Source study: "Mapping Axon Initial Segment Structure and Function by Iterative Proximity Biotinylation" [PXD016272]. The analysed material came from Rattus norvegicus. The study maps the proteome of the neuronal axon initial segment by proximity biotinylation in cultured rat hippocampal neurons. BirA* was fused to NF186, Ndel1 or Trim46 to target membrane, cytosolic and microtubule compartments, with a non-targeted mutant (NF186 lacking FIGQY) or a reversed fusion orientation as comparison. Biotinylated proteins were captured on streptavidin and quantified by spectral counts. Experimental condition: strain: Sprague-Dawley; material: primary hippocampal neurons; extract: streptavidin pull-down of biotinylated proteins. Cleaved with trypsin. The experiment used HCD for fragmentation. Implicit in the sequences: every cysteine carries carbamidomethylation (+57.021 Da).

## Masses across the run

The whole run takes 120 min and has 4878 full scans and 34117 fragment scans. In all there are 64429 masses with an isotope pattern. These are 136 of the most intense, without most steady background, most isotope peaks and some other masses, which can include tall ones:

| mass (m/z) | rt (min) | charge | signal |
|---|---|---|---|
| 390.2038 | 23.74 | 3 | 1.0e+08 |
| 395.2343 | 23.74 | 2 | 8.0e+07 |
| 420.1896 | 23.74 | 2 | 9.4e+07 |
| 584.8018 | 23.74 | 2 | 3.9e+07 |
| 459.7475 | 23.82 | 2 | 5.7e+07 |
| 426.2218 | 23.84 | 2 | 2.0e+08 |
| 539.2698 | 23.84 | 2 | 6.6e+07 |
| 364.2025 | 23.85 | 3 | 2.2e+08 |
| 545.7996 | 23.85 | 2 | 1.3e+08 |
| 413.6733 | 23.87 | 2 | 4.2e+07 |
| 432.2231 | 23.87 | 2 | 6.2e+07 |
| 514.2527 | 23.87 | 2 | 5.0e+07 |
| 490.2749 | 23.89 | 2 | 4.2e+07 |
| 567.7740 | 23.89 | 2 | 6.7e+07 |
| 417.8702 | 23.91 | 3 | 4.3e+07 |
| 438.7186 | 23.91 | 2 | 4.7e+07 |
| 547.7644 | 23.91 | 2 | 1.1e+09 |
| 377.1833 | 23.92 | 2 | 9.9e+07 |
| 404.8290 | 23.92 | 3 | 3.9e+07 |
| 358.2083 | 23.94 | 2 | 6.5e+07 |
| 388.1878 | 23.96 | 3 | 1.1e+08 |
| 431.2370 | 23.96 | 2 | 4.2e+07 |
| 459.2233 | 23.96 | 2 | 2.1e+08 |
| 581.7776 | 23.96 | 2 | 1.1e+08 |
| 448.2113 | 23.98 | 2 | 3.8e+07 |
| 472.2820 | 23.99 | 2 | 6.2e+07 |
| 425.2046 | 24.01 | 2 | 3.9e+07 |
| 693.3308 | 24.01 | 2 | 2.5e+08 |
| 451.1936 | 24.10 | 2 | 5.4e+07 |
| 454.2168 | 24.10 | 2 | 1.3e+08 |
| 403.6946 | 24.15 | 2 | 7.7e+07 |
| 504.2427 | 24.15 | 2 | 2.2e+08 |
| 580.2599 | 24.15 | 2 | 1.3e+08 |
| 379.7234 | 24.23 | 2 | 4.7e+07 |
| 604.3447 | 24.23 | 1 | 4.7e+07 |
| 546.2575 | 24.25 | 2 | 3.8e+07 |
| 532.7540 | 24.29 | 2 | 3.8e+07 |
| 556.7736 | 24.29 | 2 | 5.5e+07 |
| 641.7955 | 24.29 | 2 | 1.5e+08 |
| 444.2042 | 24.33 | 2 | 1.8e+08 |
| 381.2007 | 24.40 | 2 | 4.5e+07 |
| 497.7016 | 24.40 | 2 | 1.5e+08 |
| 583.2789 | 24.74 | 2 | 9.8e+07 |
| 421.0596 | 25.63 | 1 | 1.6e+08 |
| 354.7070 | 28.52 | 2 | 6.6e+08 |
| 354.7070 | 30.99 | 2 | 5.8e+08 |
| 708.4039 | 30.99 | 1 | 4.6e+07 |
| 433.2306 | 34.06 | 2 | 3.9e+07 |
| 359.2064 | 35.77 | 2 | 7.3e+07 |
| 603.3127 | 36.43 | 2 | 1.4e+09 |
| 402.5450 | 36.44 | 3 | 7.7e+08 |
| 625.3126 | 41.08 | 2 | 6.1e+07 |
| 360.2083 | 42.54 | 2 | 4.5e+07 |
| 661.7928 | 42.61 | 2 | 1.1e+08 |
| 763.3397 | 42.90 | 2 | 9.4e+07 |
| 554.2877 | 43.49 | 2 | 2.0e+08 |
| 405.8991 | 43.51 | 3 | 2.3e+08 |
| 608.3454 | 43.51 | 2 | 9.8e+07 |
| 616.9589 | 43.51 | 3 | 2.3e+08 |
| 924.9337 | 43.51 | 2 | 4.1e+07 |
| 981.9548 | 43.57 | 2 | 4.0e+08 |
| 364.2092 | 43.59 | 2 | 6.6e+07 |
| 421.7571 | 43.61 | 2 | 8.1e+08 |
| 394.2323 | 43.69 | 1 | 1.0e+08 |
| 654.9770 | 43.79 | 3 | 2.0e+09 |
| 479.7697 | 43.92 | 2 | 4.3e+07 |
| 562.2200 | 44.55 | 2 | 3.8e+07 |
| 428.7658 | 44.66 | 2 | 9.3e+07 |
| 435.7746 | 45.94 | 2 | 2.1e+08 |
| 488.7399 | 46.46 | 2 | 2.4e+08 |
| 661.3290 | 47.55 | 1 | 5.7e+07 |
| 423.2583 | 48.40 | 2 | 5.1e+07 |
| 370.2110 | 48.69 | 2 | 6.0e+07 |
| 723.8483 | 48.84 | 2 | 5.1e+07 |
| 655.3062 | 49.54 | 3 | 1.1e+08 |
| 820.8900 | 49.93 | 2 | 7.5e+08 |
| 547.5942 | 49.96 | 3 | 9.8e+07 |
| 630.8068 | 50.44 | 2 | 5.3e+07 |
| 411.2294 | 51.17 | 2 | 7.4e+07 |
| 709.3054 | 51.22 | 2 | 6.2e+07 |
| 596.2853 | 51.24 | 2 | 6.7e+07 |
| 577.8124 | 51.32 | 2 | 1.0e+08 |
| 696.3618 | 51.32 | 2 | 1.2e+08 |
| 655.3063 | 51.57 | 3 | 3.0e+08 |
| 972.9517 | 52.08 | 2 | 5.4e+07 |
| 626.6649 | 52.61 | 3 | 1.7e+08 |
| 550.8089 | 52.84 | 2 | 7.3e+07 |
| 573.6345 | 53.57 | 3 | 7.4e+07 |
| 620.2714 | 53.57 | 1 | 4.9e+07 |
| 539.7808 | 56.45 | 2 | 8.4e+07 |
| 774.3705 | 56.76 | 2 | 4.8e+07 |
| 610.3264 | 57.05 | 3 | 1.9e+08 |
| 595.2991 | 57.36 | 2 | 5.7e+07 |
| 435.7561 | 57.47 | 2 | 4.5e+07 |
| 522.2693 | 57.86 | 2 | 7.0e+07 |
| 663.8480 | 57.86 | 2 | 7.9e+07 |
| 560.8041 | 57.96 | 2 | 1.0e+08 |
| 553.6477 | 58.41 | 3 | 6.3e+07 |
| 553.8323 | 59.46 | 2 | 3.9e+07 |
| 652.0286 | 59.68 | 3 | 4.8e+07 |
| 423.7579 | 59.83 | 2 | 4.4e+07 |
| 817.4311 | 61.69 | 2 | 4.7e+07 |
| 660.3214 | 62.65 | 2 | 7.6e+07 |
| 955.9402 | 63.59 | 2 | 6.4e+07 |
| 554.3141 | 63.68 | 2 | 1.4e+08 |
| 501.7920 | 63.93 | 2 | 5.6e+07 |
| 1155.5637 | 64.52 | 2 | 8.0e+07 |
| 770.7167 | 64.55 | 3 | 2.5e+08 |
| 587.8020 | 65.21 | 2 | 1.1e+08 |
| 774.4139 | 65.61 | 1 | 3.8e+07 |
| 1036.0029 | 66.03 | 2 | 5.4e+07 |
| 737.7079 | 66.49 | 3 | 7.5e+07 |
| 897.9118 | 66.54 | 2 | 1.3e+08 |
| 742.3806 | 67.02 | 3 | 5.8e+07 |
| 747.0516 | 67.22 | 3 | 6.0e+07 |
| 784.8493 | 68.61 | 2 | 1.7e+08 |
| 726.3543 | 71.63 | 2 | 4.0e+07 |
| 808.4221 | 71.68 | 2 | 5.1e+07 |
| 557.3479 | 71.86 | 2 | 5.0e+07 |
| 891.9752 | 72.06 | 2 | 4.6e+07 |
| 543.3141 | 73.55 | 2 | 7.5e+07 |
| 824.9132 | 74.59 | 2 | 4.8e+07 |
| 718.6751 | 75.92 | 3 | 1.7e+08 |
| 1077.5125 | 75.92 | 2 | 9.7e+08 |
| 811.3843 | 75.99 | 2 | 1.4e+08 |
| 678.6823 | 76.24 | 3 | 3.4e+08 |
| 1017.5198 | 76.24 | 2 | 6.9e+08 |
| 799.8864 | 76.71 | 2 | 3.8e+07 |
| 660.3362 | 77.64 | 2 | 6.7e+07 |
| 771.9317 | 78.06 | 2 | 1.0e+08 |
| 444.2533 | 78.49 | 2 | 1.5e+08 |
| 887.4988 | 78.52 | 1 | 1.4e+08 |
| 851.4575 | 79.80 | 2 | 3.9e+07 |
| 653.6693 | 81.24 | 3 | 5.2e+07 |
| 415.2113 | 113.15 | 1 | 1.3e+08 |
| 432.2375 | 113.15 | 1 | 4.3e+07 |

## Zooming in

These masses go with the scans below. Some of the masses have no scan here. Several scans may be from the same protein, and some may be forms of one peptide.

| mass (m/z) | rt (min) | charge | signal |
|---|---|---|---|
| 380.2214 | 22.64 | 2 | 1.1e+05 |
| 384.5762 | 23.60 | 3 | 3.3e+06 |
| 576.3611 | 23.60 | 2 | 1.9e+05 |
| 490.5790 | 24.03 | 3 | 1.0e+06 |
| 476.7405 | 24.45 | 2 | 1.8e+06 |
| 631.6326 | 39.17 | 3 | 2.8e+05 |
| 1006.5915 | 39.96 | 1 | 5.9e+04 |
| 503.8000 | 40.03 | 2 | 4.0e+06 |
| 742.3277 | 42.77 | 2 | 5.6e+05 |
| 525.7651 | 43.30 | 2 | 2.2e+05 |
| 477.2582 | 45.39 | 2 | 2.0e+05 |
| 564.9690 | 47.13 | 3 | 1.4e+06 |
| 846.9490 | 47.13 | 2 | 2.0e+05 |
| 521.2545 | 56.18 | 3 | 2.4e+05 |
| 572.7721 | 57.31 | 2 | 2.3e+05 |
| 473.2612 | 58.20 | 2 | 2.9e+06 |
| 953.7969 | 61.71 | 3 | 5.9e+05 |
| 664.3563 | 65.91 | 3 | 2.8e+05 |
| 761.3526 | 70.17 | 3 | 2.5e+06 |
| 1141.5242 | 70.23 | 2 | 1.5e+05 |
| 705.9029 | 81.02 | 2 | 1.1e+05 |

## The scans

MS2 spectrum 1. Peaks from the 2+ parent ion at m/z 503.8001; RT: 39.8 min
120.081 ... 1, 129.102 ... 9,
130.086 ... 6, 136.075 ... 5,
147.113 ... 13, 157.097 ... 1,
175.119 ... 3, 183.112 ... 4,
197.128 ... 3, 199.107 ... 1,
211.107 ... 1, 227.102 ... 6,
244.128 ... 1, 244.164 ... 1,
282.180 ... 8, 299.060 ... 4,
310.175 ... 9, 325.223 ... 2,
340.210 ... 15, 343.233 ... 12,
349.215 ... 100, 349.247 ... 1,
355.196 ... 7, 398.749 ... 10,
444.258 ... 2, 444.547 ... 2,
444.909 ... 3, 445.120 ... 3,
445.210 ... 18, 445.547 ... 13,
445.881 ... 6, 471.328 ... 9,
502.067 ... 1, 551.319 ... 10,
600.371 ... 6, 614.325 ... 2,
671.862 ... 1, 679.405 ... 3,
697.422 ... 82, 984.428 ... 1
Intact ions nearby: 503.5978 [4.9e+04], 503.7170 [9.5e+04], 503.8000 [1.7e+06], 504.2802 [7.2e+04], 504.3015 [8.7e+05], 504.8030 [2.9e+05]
Candidate peptides:
1. (pyro)-QVVPEKPVK - 0.99
Peak assignments:
- 349.215: y6++
- 697.422: y6+
- 340.210: y6-H2O++
- 147.113: y1+
- 343.233: y3+
- 398.749: y7++
- 551.319: int. PEKPV
- 471.328: y4+
- 310.175: b3+
- 129.102: y1-H2O+
- 282.180: a3+
- 355.196: int. PEK
- 130.086: y1-NH3+
- 600.371: y5+
- 227.102: int. PE
- 183.112: a2+
- 197.128: int. VP
- 325.223: y3-H2O+
- 211.107: b2+
- 199.107: int. PE-CO

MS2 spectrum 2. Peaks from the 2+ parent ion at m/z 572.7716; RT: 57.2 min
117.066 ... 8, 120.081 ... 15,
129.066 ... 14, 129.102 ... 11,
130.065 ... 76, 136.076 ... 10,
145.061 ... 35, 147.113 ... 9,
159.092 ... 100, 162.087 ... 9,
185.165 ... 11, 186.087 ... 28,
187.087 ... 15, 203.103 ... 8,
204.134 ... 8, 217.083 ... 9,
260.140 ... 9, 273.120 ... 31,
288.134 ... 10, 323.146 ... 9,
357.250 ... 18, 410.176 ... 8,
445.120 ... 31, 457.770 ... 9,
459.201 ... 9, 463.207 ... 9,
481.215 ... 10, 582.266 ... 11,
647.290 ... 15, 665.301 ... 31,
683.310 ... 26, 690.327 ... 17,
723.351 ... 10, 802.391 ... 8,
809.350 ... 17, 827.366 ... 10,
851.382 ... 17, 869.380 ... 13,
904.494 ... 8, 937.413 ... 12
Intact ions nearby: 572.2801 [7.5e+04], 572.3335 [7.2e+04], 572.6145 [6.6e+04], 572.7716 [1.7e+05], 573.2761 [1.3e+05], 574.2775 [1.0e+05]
Candidate peptides:
1. (pyro)-QITEEDLEGK - 0.90
Peak assignments:
- 690.327: y6+
- 129.102: y1-H2O+
- 147.113: y1+
- 204.134: y2+

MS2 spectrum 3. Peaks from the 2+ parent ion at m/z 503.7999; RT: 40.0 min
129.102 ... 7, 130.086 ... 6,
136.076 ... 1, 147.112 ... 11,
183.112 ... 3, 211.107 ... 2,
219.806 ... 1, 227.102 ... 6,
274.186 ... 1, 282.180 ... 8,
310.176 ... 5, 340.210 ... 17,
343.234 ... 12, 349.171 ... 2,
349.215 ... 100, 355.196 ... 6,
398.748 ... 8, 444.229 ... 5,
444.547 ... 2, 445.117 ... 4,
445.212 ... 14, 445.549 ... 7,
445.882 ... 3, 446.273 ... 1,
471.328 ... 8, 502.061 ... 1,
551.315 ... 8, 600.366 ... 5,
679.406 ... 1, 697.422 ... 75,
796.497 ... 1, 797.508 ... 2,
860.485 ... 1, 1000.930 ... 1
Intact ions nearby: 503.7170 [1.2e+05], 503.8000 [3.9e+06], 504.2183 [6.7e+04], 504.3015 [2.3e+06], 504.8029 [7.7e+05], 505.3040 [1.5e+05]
Same precursor as scan 1 and at about the same time. Shared peaks include that scan's b3+, y1+, y3+, y4+, y5+, y6+, y6++ and y7++.
Candidate peptides:
1. (pyro)-QVVPEKPVK - 0.99
Peak assignments:
- 349.215: y6++
- 697.422: y6+
- 340.210: y6-H2O++
- 343.234: y3+
- 147.112: y1+
- 471.328: y4+
- 398.748: y7++
- 282.180: a3+
- 551.315: int. PEKPV
- 129.102: y1-H2O+
- 355.196: int. PEK
- 227.102: int. PE
- 130.086: y1-NH3+
- 600.366: y5+
- 310.176: b3+
- 183.112: a2+
- 211.107: b2+
- 860.485: b8+
- 796.497: y7+
- 679.406: y6-H2O+

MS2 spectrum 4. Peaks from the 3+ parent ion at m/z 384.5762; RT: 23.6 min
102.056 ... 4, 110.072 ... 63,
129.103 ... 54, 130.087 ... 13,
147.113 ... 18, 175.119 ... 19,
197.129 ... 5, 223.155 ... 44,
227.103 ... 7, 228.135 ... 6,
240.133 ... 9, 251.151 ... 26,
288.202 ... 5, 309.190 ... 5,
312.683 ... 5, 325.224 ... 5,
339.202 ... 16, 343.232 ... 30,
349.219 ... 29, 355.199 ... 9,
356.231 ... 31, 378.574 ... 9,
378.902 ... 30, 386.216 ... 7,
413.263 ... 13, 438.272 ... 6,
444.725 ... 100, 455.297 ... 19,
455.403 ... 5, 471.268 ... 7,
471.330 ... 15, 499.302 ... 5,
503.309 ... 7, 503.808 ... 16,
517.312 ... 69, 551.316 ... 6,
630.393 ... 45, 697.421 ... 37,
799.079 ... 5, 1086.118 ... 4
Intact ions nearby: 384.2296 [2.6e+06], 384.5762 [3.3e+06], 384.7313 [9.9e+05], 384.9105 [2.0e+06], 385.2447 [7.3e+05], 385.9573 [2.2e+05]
Against scan 1, the neutral mass is about 145.12 Da heavier. Recurring here: scan 1's y1+, y3+, y4+, y6+ and y6++. Shifted by that mass: that scan's b2+ to 356.231 (b3+ here), b3+ to 455.297 (b4+ here).
Candidate peptides:
1. KQVVPEKPVK - 0.99
Peak assignments:
- 129.103: y1-H2O+
- 697.421: y6+
- 356.231: b3+
- 343.232: y3+
- 378.902: parent-NH3+++
- 349.219: y6++
- 455.297: b4+
- 147.113: y1+
- 339.202: b3-NH3+
- 503.808: y9-NH3++
- 471.330: y4+
- 130.087: y1-NH3+
- 240.133: b2-NH3+
- 378.574: parent-H2O+++
- 355.199: int. PEK
- 503.309: b9++
- 438.272: b4-NH3+
- 551.316: int. PEKPV
- 325.224: y3-H2O+
- 102.056: imm. E

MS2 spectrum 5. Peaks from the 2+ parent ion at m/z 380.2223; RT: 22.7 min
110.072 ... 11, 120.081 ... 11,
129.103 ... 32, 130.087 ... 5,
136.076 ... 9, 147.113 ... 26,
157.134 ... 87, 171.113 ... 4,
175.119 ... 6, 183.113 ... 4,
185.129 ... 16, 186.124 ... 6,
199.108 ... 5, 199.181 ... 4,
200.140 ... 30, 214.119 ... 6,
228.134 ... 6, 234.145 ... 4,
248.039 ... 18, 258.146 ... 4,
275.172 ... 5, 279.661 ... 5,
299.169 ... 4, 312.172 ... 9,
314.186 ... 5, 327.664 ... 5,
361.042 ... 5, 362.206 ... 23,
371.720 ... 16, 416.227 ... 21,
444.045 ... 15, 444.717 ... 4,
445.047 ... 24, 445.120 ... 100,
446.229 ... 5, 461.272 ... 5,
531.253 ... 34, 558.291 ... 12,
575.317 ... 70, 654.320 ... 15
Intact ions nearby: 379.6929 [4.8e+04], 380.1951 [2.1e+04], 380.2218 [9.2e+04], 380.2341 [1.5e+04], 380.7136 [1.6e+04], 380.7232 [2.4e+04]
Candidate peptides:
1. IASNVQK - 0.35
2. AINSVQK - 0.25
The evidence is split between these peptides.
Peak assignments for the first candidate:
- 157.134: a2+
- 575.317: y5+
- 129.103: y1-H2O+
- 147.113: y1+
- 185.129: b2+
- 558.291: y5-NH3+
- 130.087: y1-NH3+
- 275.172: y2+
- 258.146: y2-NH3+

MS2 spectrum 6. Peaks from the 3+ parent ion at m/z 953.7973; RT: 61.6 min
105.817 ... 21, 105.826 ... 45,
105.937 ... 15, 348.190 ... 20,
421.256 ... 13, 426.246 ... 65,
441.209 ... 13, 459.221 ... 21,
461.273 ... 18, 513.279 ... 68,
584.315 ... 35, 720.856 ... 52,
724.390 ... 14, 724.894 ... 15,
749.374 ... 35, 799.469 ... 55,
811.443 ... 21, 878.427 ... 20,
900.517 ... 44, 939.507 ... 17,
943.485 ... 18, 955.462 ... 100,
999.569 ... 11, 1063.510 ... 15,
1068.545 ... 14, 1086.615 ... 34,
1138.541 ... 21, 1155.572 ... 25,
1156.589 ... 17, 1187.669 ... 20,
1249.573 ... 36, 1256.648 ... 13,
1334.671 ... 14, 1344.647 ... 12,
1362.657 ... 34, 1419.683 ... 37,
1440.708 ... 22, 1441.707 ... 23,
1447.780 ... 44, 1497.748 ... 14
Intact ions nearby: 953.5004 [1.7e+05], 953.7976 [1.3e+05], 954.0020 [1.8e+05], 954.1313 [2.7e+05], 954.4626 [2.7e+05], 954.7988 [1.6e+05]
Candidate peptides:
1. LPSGPPEAEGQADLGPSTSEQNLASPGPR - 0.98
Peak assignments:
- 513.279: y5+
- 426.246: y4+
- 720.856: y14++
- 1419.683: b15+
- 1249.573: b13+
- 584.315: y6+
- 749.374: b8+
- 1362.657: b14+
- 1155.572: y11+
- 1441.707: y14+ isotope
- 1440.708: y14+
- 1138.541: y11-NH3+
- 811.443: y8+
- 878.427: b9+
- 939.507: y9+
- 1063.510: b11+
- 1068.545: y10+
- 1497.748: y15+
- 1344.647: b14-H2O+

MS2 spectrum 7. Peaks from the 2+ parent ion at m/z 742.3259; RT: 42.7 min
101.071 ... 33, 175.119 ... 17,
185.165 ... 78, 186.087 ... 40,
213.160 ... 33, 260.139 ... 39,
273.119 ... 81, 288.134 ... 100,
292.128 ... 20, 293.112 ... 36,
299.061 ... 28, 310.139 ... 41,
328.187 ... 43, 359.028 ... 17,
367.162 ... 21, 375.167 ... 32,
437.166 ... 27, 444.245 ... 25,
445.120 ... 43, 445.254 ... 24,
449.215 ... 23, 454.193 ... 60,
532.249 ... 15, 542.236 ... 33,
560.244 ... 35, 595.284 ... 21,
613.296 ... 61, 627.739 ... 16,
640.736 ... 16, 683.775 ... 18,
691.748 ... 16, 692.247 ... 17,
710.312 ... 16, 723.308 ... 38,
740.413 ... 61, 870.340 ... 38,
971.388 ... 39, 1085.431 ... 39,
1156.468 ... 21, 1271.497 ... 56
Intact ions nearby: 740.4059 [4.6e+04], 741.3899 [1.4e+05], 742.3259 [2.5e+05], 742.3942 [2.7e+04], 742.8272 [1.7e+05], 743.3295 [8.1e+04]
Candidate peptides:
1. VLDANTCDYEQR - 0.99
Peak assignments:
- 185.165: a2+
- 1271.497: y10+
- 328.187: b3+
- 971.388: y7+
- 1085.431: y8+
- 870.340: y6+
- 101.071: imm. Q
- 213.160: b2+
- 1156.468: y9+
- 595.284: y4+
- 175.119: y1+
- 710.312: y5+
- 627.739: y10-NH3++

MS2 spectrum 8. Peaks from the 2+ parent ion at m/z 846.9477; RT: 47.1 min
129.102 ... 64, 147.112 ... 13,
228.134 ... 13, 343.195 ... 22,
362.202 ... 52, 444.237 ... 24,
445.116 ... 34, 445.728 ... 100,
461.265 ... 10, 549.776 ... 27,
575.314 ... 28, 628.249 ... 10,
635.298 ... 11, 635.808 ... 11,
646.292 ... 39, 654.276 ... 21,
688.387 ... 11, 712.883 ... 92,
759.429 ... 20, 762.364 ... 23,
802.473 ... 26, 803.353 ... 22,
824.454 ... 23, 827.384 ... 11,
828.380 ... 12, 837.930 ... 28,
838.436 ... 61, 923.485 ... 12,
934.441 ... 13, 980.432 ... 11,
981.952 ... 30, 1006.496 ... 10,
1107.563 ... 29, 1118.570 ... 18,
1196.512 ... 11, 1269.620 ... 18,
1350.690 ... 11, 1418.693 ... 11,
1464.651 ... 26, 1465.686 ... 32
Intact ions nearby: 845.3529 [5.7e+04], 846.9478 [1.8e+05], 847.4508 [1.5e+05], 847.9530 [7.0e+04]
Candidate peptides:
1. KVDGSVNAYAINVSQK - 0.99
Peak assignments:
- 129.102: y1-H2O+
- 838.436: parent-NH3++
- 362.202: y3+
- 1107.563: y10+
- 575.314: y5+
- 837.930: parent-H2O++
- 444.237: y4-NH3+
- 343.195: b3+
- 759.429: y7+
- 1118.570: b11+
- 147.112: y1+
- 934.441: b9+
- 1350.690: y13+
- 1418.693: b14+
- 688.387: y6+
- 461.265: y4+

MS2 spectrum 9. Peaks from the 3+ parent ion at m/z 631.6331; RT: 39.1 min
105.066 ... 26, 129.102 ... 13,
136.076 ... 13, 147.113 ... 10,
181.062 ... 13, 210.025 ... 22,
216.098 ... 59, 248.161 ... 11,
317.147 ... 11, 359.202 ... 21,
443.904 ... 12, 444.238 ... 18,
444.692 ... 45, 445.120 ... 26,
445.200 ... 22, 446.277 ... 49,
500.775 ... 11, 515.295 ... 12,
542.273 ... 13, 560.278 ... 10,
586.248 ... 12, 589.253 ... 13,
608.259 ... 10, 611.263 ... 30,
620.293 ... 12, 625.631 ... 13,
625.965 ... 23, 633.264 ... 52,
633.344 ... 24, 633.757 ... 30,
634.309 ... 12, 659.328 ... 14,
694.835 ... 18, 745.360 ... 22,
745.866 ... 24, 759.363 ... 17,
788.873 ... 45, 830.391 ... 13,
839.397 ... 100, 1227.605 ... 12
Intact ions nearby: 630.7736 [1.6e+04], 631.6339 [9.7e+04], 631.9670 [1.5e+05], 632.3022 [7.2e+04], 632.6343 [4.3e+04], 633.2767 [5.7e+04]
Candidate peptides:
1. SQTSTADSDLKEDGVPSR - 0.99
Peak assignments:
- 839.397: y16++
- 216.098: b2+
- 788.873: y15++
- 745.866: y14++ isotope
- 625.965: parent-NH3+++
- 745.360: y14++
- 359.202: y3+
- 694.835: y13++
- 444.238: y8++
- 759.363: y7+
- 659.328: y12++
- 625.631: parent-H2O+++
- 830.391: y16-H2O++
- 515.295: y5+
- 500.775: y9++
- 317.147: b3+

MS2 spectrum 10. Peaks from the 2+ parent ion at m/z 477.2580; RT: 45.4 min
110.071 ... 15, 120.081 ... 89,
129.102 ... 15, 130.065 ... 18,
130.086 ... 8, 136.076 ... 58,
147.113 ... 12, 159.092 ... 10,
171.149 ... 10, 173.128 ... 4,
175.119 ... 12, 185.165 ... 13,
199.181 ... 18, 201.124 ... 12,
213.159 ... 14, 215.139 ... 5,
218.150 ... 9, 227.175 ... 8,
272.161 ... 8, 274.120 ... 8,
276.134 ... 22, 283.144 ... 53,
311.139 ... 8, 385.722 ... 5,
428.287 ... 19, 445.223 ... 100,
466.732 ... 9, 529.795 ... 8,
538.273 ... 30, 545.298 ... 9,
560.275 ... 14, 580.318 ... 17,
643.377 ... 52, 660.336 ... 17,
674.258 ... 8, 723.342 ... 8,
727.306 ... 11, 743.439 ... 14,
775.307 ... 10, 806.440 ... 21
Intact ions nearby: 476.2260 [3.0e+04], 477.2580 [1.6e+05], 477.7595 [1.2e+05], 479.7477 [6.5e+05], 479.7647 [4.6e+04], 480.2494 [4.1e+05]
Candidate peptides:
1. FYTNPIAK - 0.99
Peak assignments:
- 120.081: imm. F
- 136.076: imm. Y
- 283.144: a2+
- 643.377: y6+
- 806.440: y7+
- 428.287: y4+
- 129.102: y1-H2O+
- 147.113: y1+
- 201.124: y2-NH3+
- 218.150: y2+
- 311.139: b2+
- 130.086: y1-NH3+

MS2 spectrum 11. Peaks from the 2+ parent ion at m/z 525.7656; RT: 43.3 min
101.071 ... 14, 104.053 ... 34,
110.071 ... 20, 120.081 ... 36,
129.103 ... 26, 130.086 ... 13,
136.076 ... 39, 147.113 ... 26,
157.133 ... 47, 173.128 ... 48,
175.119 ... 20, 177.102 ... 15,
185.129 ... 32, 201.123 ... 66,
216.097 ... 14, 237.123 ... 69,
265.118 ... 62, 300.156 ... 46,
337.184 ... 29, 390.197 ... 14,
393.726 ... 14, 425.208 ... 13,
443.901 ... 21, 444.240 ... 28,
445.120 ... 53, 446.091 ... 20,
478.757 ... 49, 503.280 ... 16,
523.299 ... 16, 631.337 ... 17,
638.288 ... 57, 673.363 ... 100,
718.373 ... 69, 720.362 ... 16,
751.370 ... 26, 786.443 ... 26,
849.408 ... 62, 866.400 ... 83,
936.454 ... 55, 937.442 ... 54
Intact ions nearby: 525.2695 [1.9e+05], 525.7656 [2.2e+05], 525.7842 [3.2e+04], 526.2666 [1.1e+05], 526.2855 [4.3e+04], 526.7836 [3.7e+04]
Candidate peptides:
1. LADINYEGR - 0.95
Peak assignments:
- 866.400: y7+
- 638.288: y5+
- 937.442: y8+
- 157.133: a2+
- 300.156: b3+
- 136.076: imm. Y
- 185.129: b2+
- 751.370: y6+
- 175.119: y1+

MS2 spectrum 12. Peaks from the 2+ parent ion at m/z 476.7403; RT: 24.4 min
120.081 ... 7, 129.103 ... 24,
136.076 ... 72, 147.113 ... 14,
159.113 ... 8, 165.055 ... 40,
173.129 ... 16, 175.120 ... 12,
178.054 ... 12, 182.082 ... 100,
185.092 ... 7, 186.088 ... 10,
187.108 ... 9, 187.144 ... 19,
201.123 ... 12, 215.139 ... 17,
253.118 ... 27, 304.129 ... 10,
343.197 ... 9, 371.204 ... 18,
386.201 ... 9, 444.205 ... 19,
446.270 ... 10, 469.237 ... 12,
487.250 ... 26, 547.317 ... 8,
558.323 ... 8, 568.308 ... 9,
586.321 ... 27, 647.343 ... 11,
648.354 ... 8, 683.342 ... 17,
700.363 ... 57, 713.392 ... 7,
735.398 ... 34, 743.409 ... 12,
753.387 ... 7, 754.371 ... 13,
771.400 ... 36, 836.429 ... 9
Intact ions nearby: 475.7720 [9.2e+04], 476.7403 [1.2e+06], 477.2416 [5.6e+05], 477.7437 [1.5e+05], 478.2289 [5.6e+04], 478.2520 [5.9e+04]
Candidate peptides:
1. KVDGSVNAY - 0.99
Peak assignments:
- 182.082: y1+
- 136.076: imm. Y
- 700.363: b7+
- 771.400: b8+
- 253.118: y2+
- 586.321: b6+
- 487.250: b5+
- 683.342: b7-NH3+
- 754.371: b8-NH3+
- 469.237: b5-H2O+
- 743.409: a8+
- 186.088: int. NA
- 568.308: b6-H2O+
- 187.108: int. SV
- 343.197: b3+
- 386.201: b8++
- 159.113: int. SV-CO
- 558.323: a6+
- 753.387: b8-H2O+

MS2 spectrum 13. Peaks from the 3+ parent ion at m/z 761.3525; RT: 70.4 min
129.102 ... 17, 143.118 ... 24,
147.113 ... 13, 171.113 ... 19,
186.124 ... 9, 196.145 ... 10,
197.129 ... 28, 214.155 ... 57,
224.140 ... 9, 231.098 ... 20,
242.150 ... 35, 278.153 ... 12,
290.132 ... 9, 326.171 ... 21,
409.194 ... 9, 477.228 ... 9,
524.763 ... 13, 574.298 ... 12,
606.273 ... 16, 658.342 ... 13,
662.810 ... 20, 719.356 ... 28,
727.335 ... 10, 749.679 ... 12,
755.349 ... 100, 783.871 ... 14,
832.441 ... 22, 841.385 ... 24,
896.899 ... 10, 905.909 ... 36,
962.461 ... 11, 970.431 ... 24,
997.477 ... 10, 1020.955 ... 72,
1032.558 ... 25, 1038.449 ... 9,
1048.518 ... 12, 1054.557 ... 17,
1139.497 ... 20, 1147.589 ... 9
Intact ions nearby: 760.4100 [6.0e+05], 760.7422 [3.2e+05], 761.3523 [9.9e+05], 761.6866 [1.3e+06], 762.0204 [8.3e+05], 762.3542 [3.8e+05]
Candidate peptides:
1. QITEEDLEGKTEEEIEMMK - 0.99
Peak assignments:
- 755.349: parent-H2O+++
- 1020.955: y17++
- 214.155: a2+
- 905.909: y15++
- 242.150: b2+
- 841.385: y14++
- 970.431: y16++
- 326.171: b3-NH3+
- 662.810: y11++
- 1139.497: y9+
- 231.098: int. TE
- 129.102: y1-H2O+
- 783.871: y13++
- 147.113: y1+
- 278.153: y2+
- 896.899: y15-H2O++
- 727.335: y12++
- 409.194: y3+
- 224.140: b2-H2O+
- 186.124: int. GK
- 1038.449: y8+

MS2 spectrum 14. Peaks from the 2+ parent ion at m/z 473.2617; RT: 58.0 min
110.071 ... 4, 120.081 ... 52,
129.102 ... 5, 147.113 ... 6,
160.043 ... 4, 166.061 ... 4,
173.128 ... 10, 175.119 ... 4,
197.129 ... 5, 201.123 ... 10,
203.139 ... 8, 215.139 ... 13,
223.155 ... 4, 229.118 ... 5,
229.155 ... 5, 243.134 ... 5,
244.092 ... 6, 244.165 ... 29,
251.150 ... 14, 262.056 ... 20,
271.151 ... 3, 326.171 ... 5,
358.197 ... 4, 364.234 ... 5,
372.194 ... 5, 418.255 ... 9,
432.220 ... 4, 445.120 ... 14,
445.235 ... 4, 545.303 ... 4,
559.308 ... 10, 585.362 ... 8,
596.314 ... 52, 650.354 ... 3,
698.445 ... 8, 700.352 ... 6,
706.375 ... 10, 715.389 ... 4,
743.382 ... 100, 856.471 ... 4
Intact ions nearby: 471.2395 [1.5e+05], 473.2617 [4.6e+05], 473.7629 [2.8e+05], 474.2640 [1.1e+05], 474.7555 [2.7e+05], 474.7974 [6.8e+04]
Candidate peptides:
1. NRPLDFIA - 0.90
Peak assignments:
- 743.382: b6+
- 120.081: imm. F
- 596.314: b5+
- 201.123: int. LD-CO
- 203.139: y2+
- 229.118: int. LD
- 326.171: int. PLD
- 372.194: b6++
- 715.389: a6+
- 856.471: b7+
- 271.151: b2+

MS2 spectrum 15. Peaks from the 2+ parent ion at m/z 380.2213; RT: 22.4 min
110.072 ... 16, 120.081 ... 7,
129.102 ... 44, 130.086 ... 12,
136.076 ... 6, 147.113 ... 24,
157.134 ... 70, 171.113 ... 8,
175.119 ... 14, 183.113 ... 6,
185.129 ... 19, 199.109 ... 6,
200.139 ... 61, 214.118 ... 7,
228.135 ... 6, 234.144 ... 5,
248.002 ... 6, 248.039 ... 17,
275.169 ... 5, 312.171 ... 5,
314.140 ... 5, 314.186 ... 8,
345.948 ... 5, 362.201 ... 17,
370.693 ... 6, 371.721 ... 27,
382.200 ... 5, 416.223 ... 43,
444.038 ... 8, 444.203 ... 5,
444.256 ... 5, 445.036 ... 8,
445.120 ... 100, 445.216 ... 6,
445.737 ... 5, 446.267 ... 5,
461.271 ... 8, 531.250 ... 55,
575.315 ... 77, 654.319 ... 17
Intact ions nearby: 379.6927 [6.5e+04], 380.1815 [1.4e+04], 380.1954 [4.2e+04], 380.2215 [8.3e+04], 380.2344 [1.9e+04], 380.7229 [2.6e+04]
Candidate peptides:
1. IASNVQK - 0.50
2. AINSVQK - 0.10
The evidence is split between these peptides.
Peak assignments for the first candidate:
- 575.315: y5+
- 157.134: a2+
- 129.102: y1-H2O+
- 147.113: y1+
- 185.129: b2+
- 130.086: y1-NH3+
- 275.169: y2+

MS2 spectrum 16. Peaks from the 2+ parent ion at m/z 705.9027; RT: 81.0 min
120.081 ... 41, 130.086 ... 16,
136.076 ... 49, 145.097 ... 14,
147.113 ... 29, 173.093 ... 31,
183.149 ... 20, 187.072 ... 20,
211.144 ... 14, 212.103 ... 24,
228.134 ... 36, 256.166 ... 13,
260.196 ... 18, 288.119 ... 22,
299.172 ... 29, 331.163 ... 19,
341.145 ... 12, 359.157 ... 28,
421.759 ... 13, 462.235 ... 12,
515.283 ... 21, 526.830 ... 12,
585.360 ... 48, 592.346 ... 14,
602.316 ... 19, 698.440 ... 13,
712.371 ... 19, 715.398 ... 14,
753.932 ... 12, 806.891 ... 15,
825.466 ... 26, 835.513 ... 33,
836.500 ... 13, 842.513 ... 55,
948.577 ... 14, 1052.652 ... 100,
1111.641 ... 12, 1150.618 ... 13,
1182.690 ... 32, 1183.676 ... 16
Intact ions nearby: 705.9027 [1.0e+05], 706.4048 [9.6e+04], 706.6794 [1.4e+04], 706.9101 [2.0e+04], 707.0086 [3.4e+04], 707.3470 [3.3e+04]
Candidate peptides:
1. ATGEPLPVISWLK - 0.90
Peak assignments:
- 1052.652: y9+
- 842.513: y7+
- 173.093: b2+
- 147.113: y1+
- 359.157: b4+
- 212.103: b3-H2O+
- 288.119: int. TGE
- 331.163: a4+
- 260.196: y2+
- 130.086: y1-NH3+
- 145.097: a2+
- 421.759: y7++
- 341.145: b4-H2O+
- 526.830: y9++

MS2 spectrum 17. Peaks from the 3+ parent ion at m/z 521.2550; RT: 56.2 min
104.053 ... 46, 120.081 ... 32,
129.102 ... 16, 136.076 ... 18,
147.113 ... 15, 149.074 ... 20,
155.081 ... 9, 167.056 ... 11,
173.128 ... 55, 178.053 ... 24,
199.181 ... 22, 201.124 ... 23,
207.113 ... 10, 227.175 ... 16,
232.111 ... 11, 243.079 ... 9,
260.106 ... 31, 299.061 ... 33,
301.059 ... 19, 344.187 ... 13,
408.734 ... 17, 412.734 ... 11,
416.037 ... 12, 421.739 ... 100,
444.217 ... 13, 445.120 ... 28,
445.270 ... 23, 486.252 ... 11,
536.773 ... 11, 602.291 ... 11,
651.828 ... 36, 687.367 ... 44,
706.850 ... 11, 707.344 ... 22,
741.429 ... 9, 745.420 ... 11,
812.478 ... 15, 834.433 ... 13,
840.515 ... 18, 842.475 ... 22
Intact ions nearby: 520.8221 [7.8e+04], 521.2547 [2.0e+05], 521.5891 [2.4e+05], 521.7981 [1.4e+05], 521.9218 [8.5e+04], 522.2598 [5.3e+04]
Candidate peptides:
1. MQVMTHFPGAISDK - 0.99
Peak assignments:
- 104.053: imm. M
- 687.367: y7+
- 651.828: y12++
- 120.081: imm. F
- 260.106: b2+
- 707.344: y13-NH3++
- 129.102: y1-H2O+
- 147.113: y1+
- 344.187: y7++
- 834.433: y8+
- 486.252: y9++
- 536.773: y10++
- 232.111: a2+
- 706.850: y13-H2O++
- 602.291: y11++
- 243.079: b2-NH3+

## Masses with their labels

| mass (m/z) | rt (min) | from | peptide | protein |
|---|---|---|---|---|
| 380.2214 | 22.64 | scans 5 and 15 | IASNVQK (only a guess) | - |
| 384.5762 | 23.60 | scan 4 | KQVVPEKPVK | Sub1 |
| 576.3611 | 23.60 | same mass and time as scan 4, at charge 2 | KQVVPEKPVK | Sub1 |
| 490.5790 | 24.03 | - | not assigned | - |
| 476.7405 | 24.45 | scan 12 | KVDGSVNAY | Snrnp27 |
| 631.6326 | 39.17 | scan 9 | SQTSTADSDLKEDGVPSR | Mark3 |
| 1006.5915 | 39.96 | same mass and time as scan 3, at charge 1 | (pyro)-QVVPEKPVK | Sub1 |
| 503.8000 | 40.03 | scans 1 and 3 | (pyro)-QVVPEKPVK | Sub1 |
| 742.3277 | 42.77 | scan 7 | VLDANTCDYEQR | Mark3 (or a close relative) |
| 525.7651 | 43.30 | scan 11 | LADINYEGR | Nup98 |
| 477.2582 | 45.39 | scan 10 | FYTNPIAK | Nup98 |
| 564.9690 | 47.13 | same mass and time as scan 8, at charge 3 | KVDGSVNAYAINVSQK | Snrnp27 |
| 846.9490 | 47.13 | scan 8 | KVDGSVNAYAINVSQK | Snrnp27 |
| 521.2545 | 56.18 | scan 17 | MQVMTHFPGAISDK | Bdh1 |
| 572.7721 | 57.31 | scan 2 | (pyro)-QITEEDLEGK | Snrnp27 |
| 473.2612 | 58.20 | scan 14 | NRPLDFIA | Snrnp27 |
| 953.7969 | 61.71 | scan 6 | LPSGPPEAEGQADLGPSTSEQNLASPGPR | C2cd4c |
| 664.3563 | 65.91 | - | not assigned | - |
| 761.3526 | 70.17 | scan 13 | QITEEDLEGKTEEEIEMMK | Snrnp27 |
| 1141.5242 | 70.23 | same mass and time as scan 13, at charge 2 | QITEEDLEGKTEEEIEMMK | Snrnp27 |
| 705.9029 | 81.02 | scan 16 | ATGEPLPVISWLK | Robo2 |

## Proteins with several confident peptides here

- Scans 1, 3 and 4: 2 peptides of Activated RNA polymerase II transcriptional coactivator p15 (Sub1, Q63396). These scans cover residues 29-38 of its 127 residues.
- Scans 2, 8, 12, 13 and 14: 5 peptides of U4/U6.U5 small nuclear ribonucleoprotein 27 kDa protein (Snrnp27, A6IAY9). These scans cover residues 87-105, 119-134 and 148-155 of its 155 residues.
- Scans 7 and 9: 2 peptides of MAP/microtubule affinity-regulating kinase 3 (Mark3, Q8VHF0). These scans cover residues 436-453 and 726-737 of its 797 residues. 1 of the peptides could also come from a close relative.
- Scans 10 and 11: 2 peptides of Nuclear pore complex protein Nup98-Nup96 (Nup98, P49793). These scans cover residues 658-665 and 843-851 of its 1816 residues.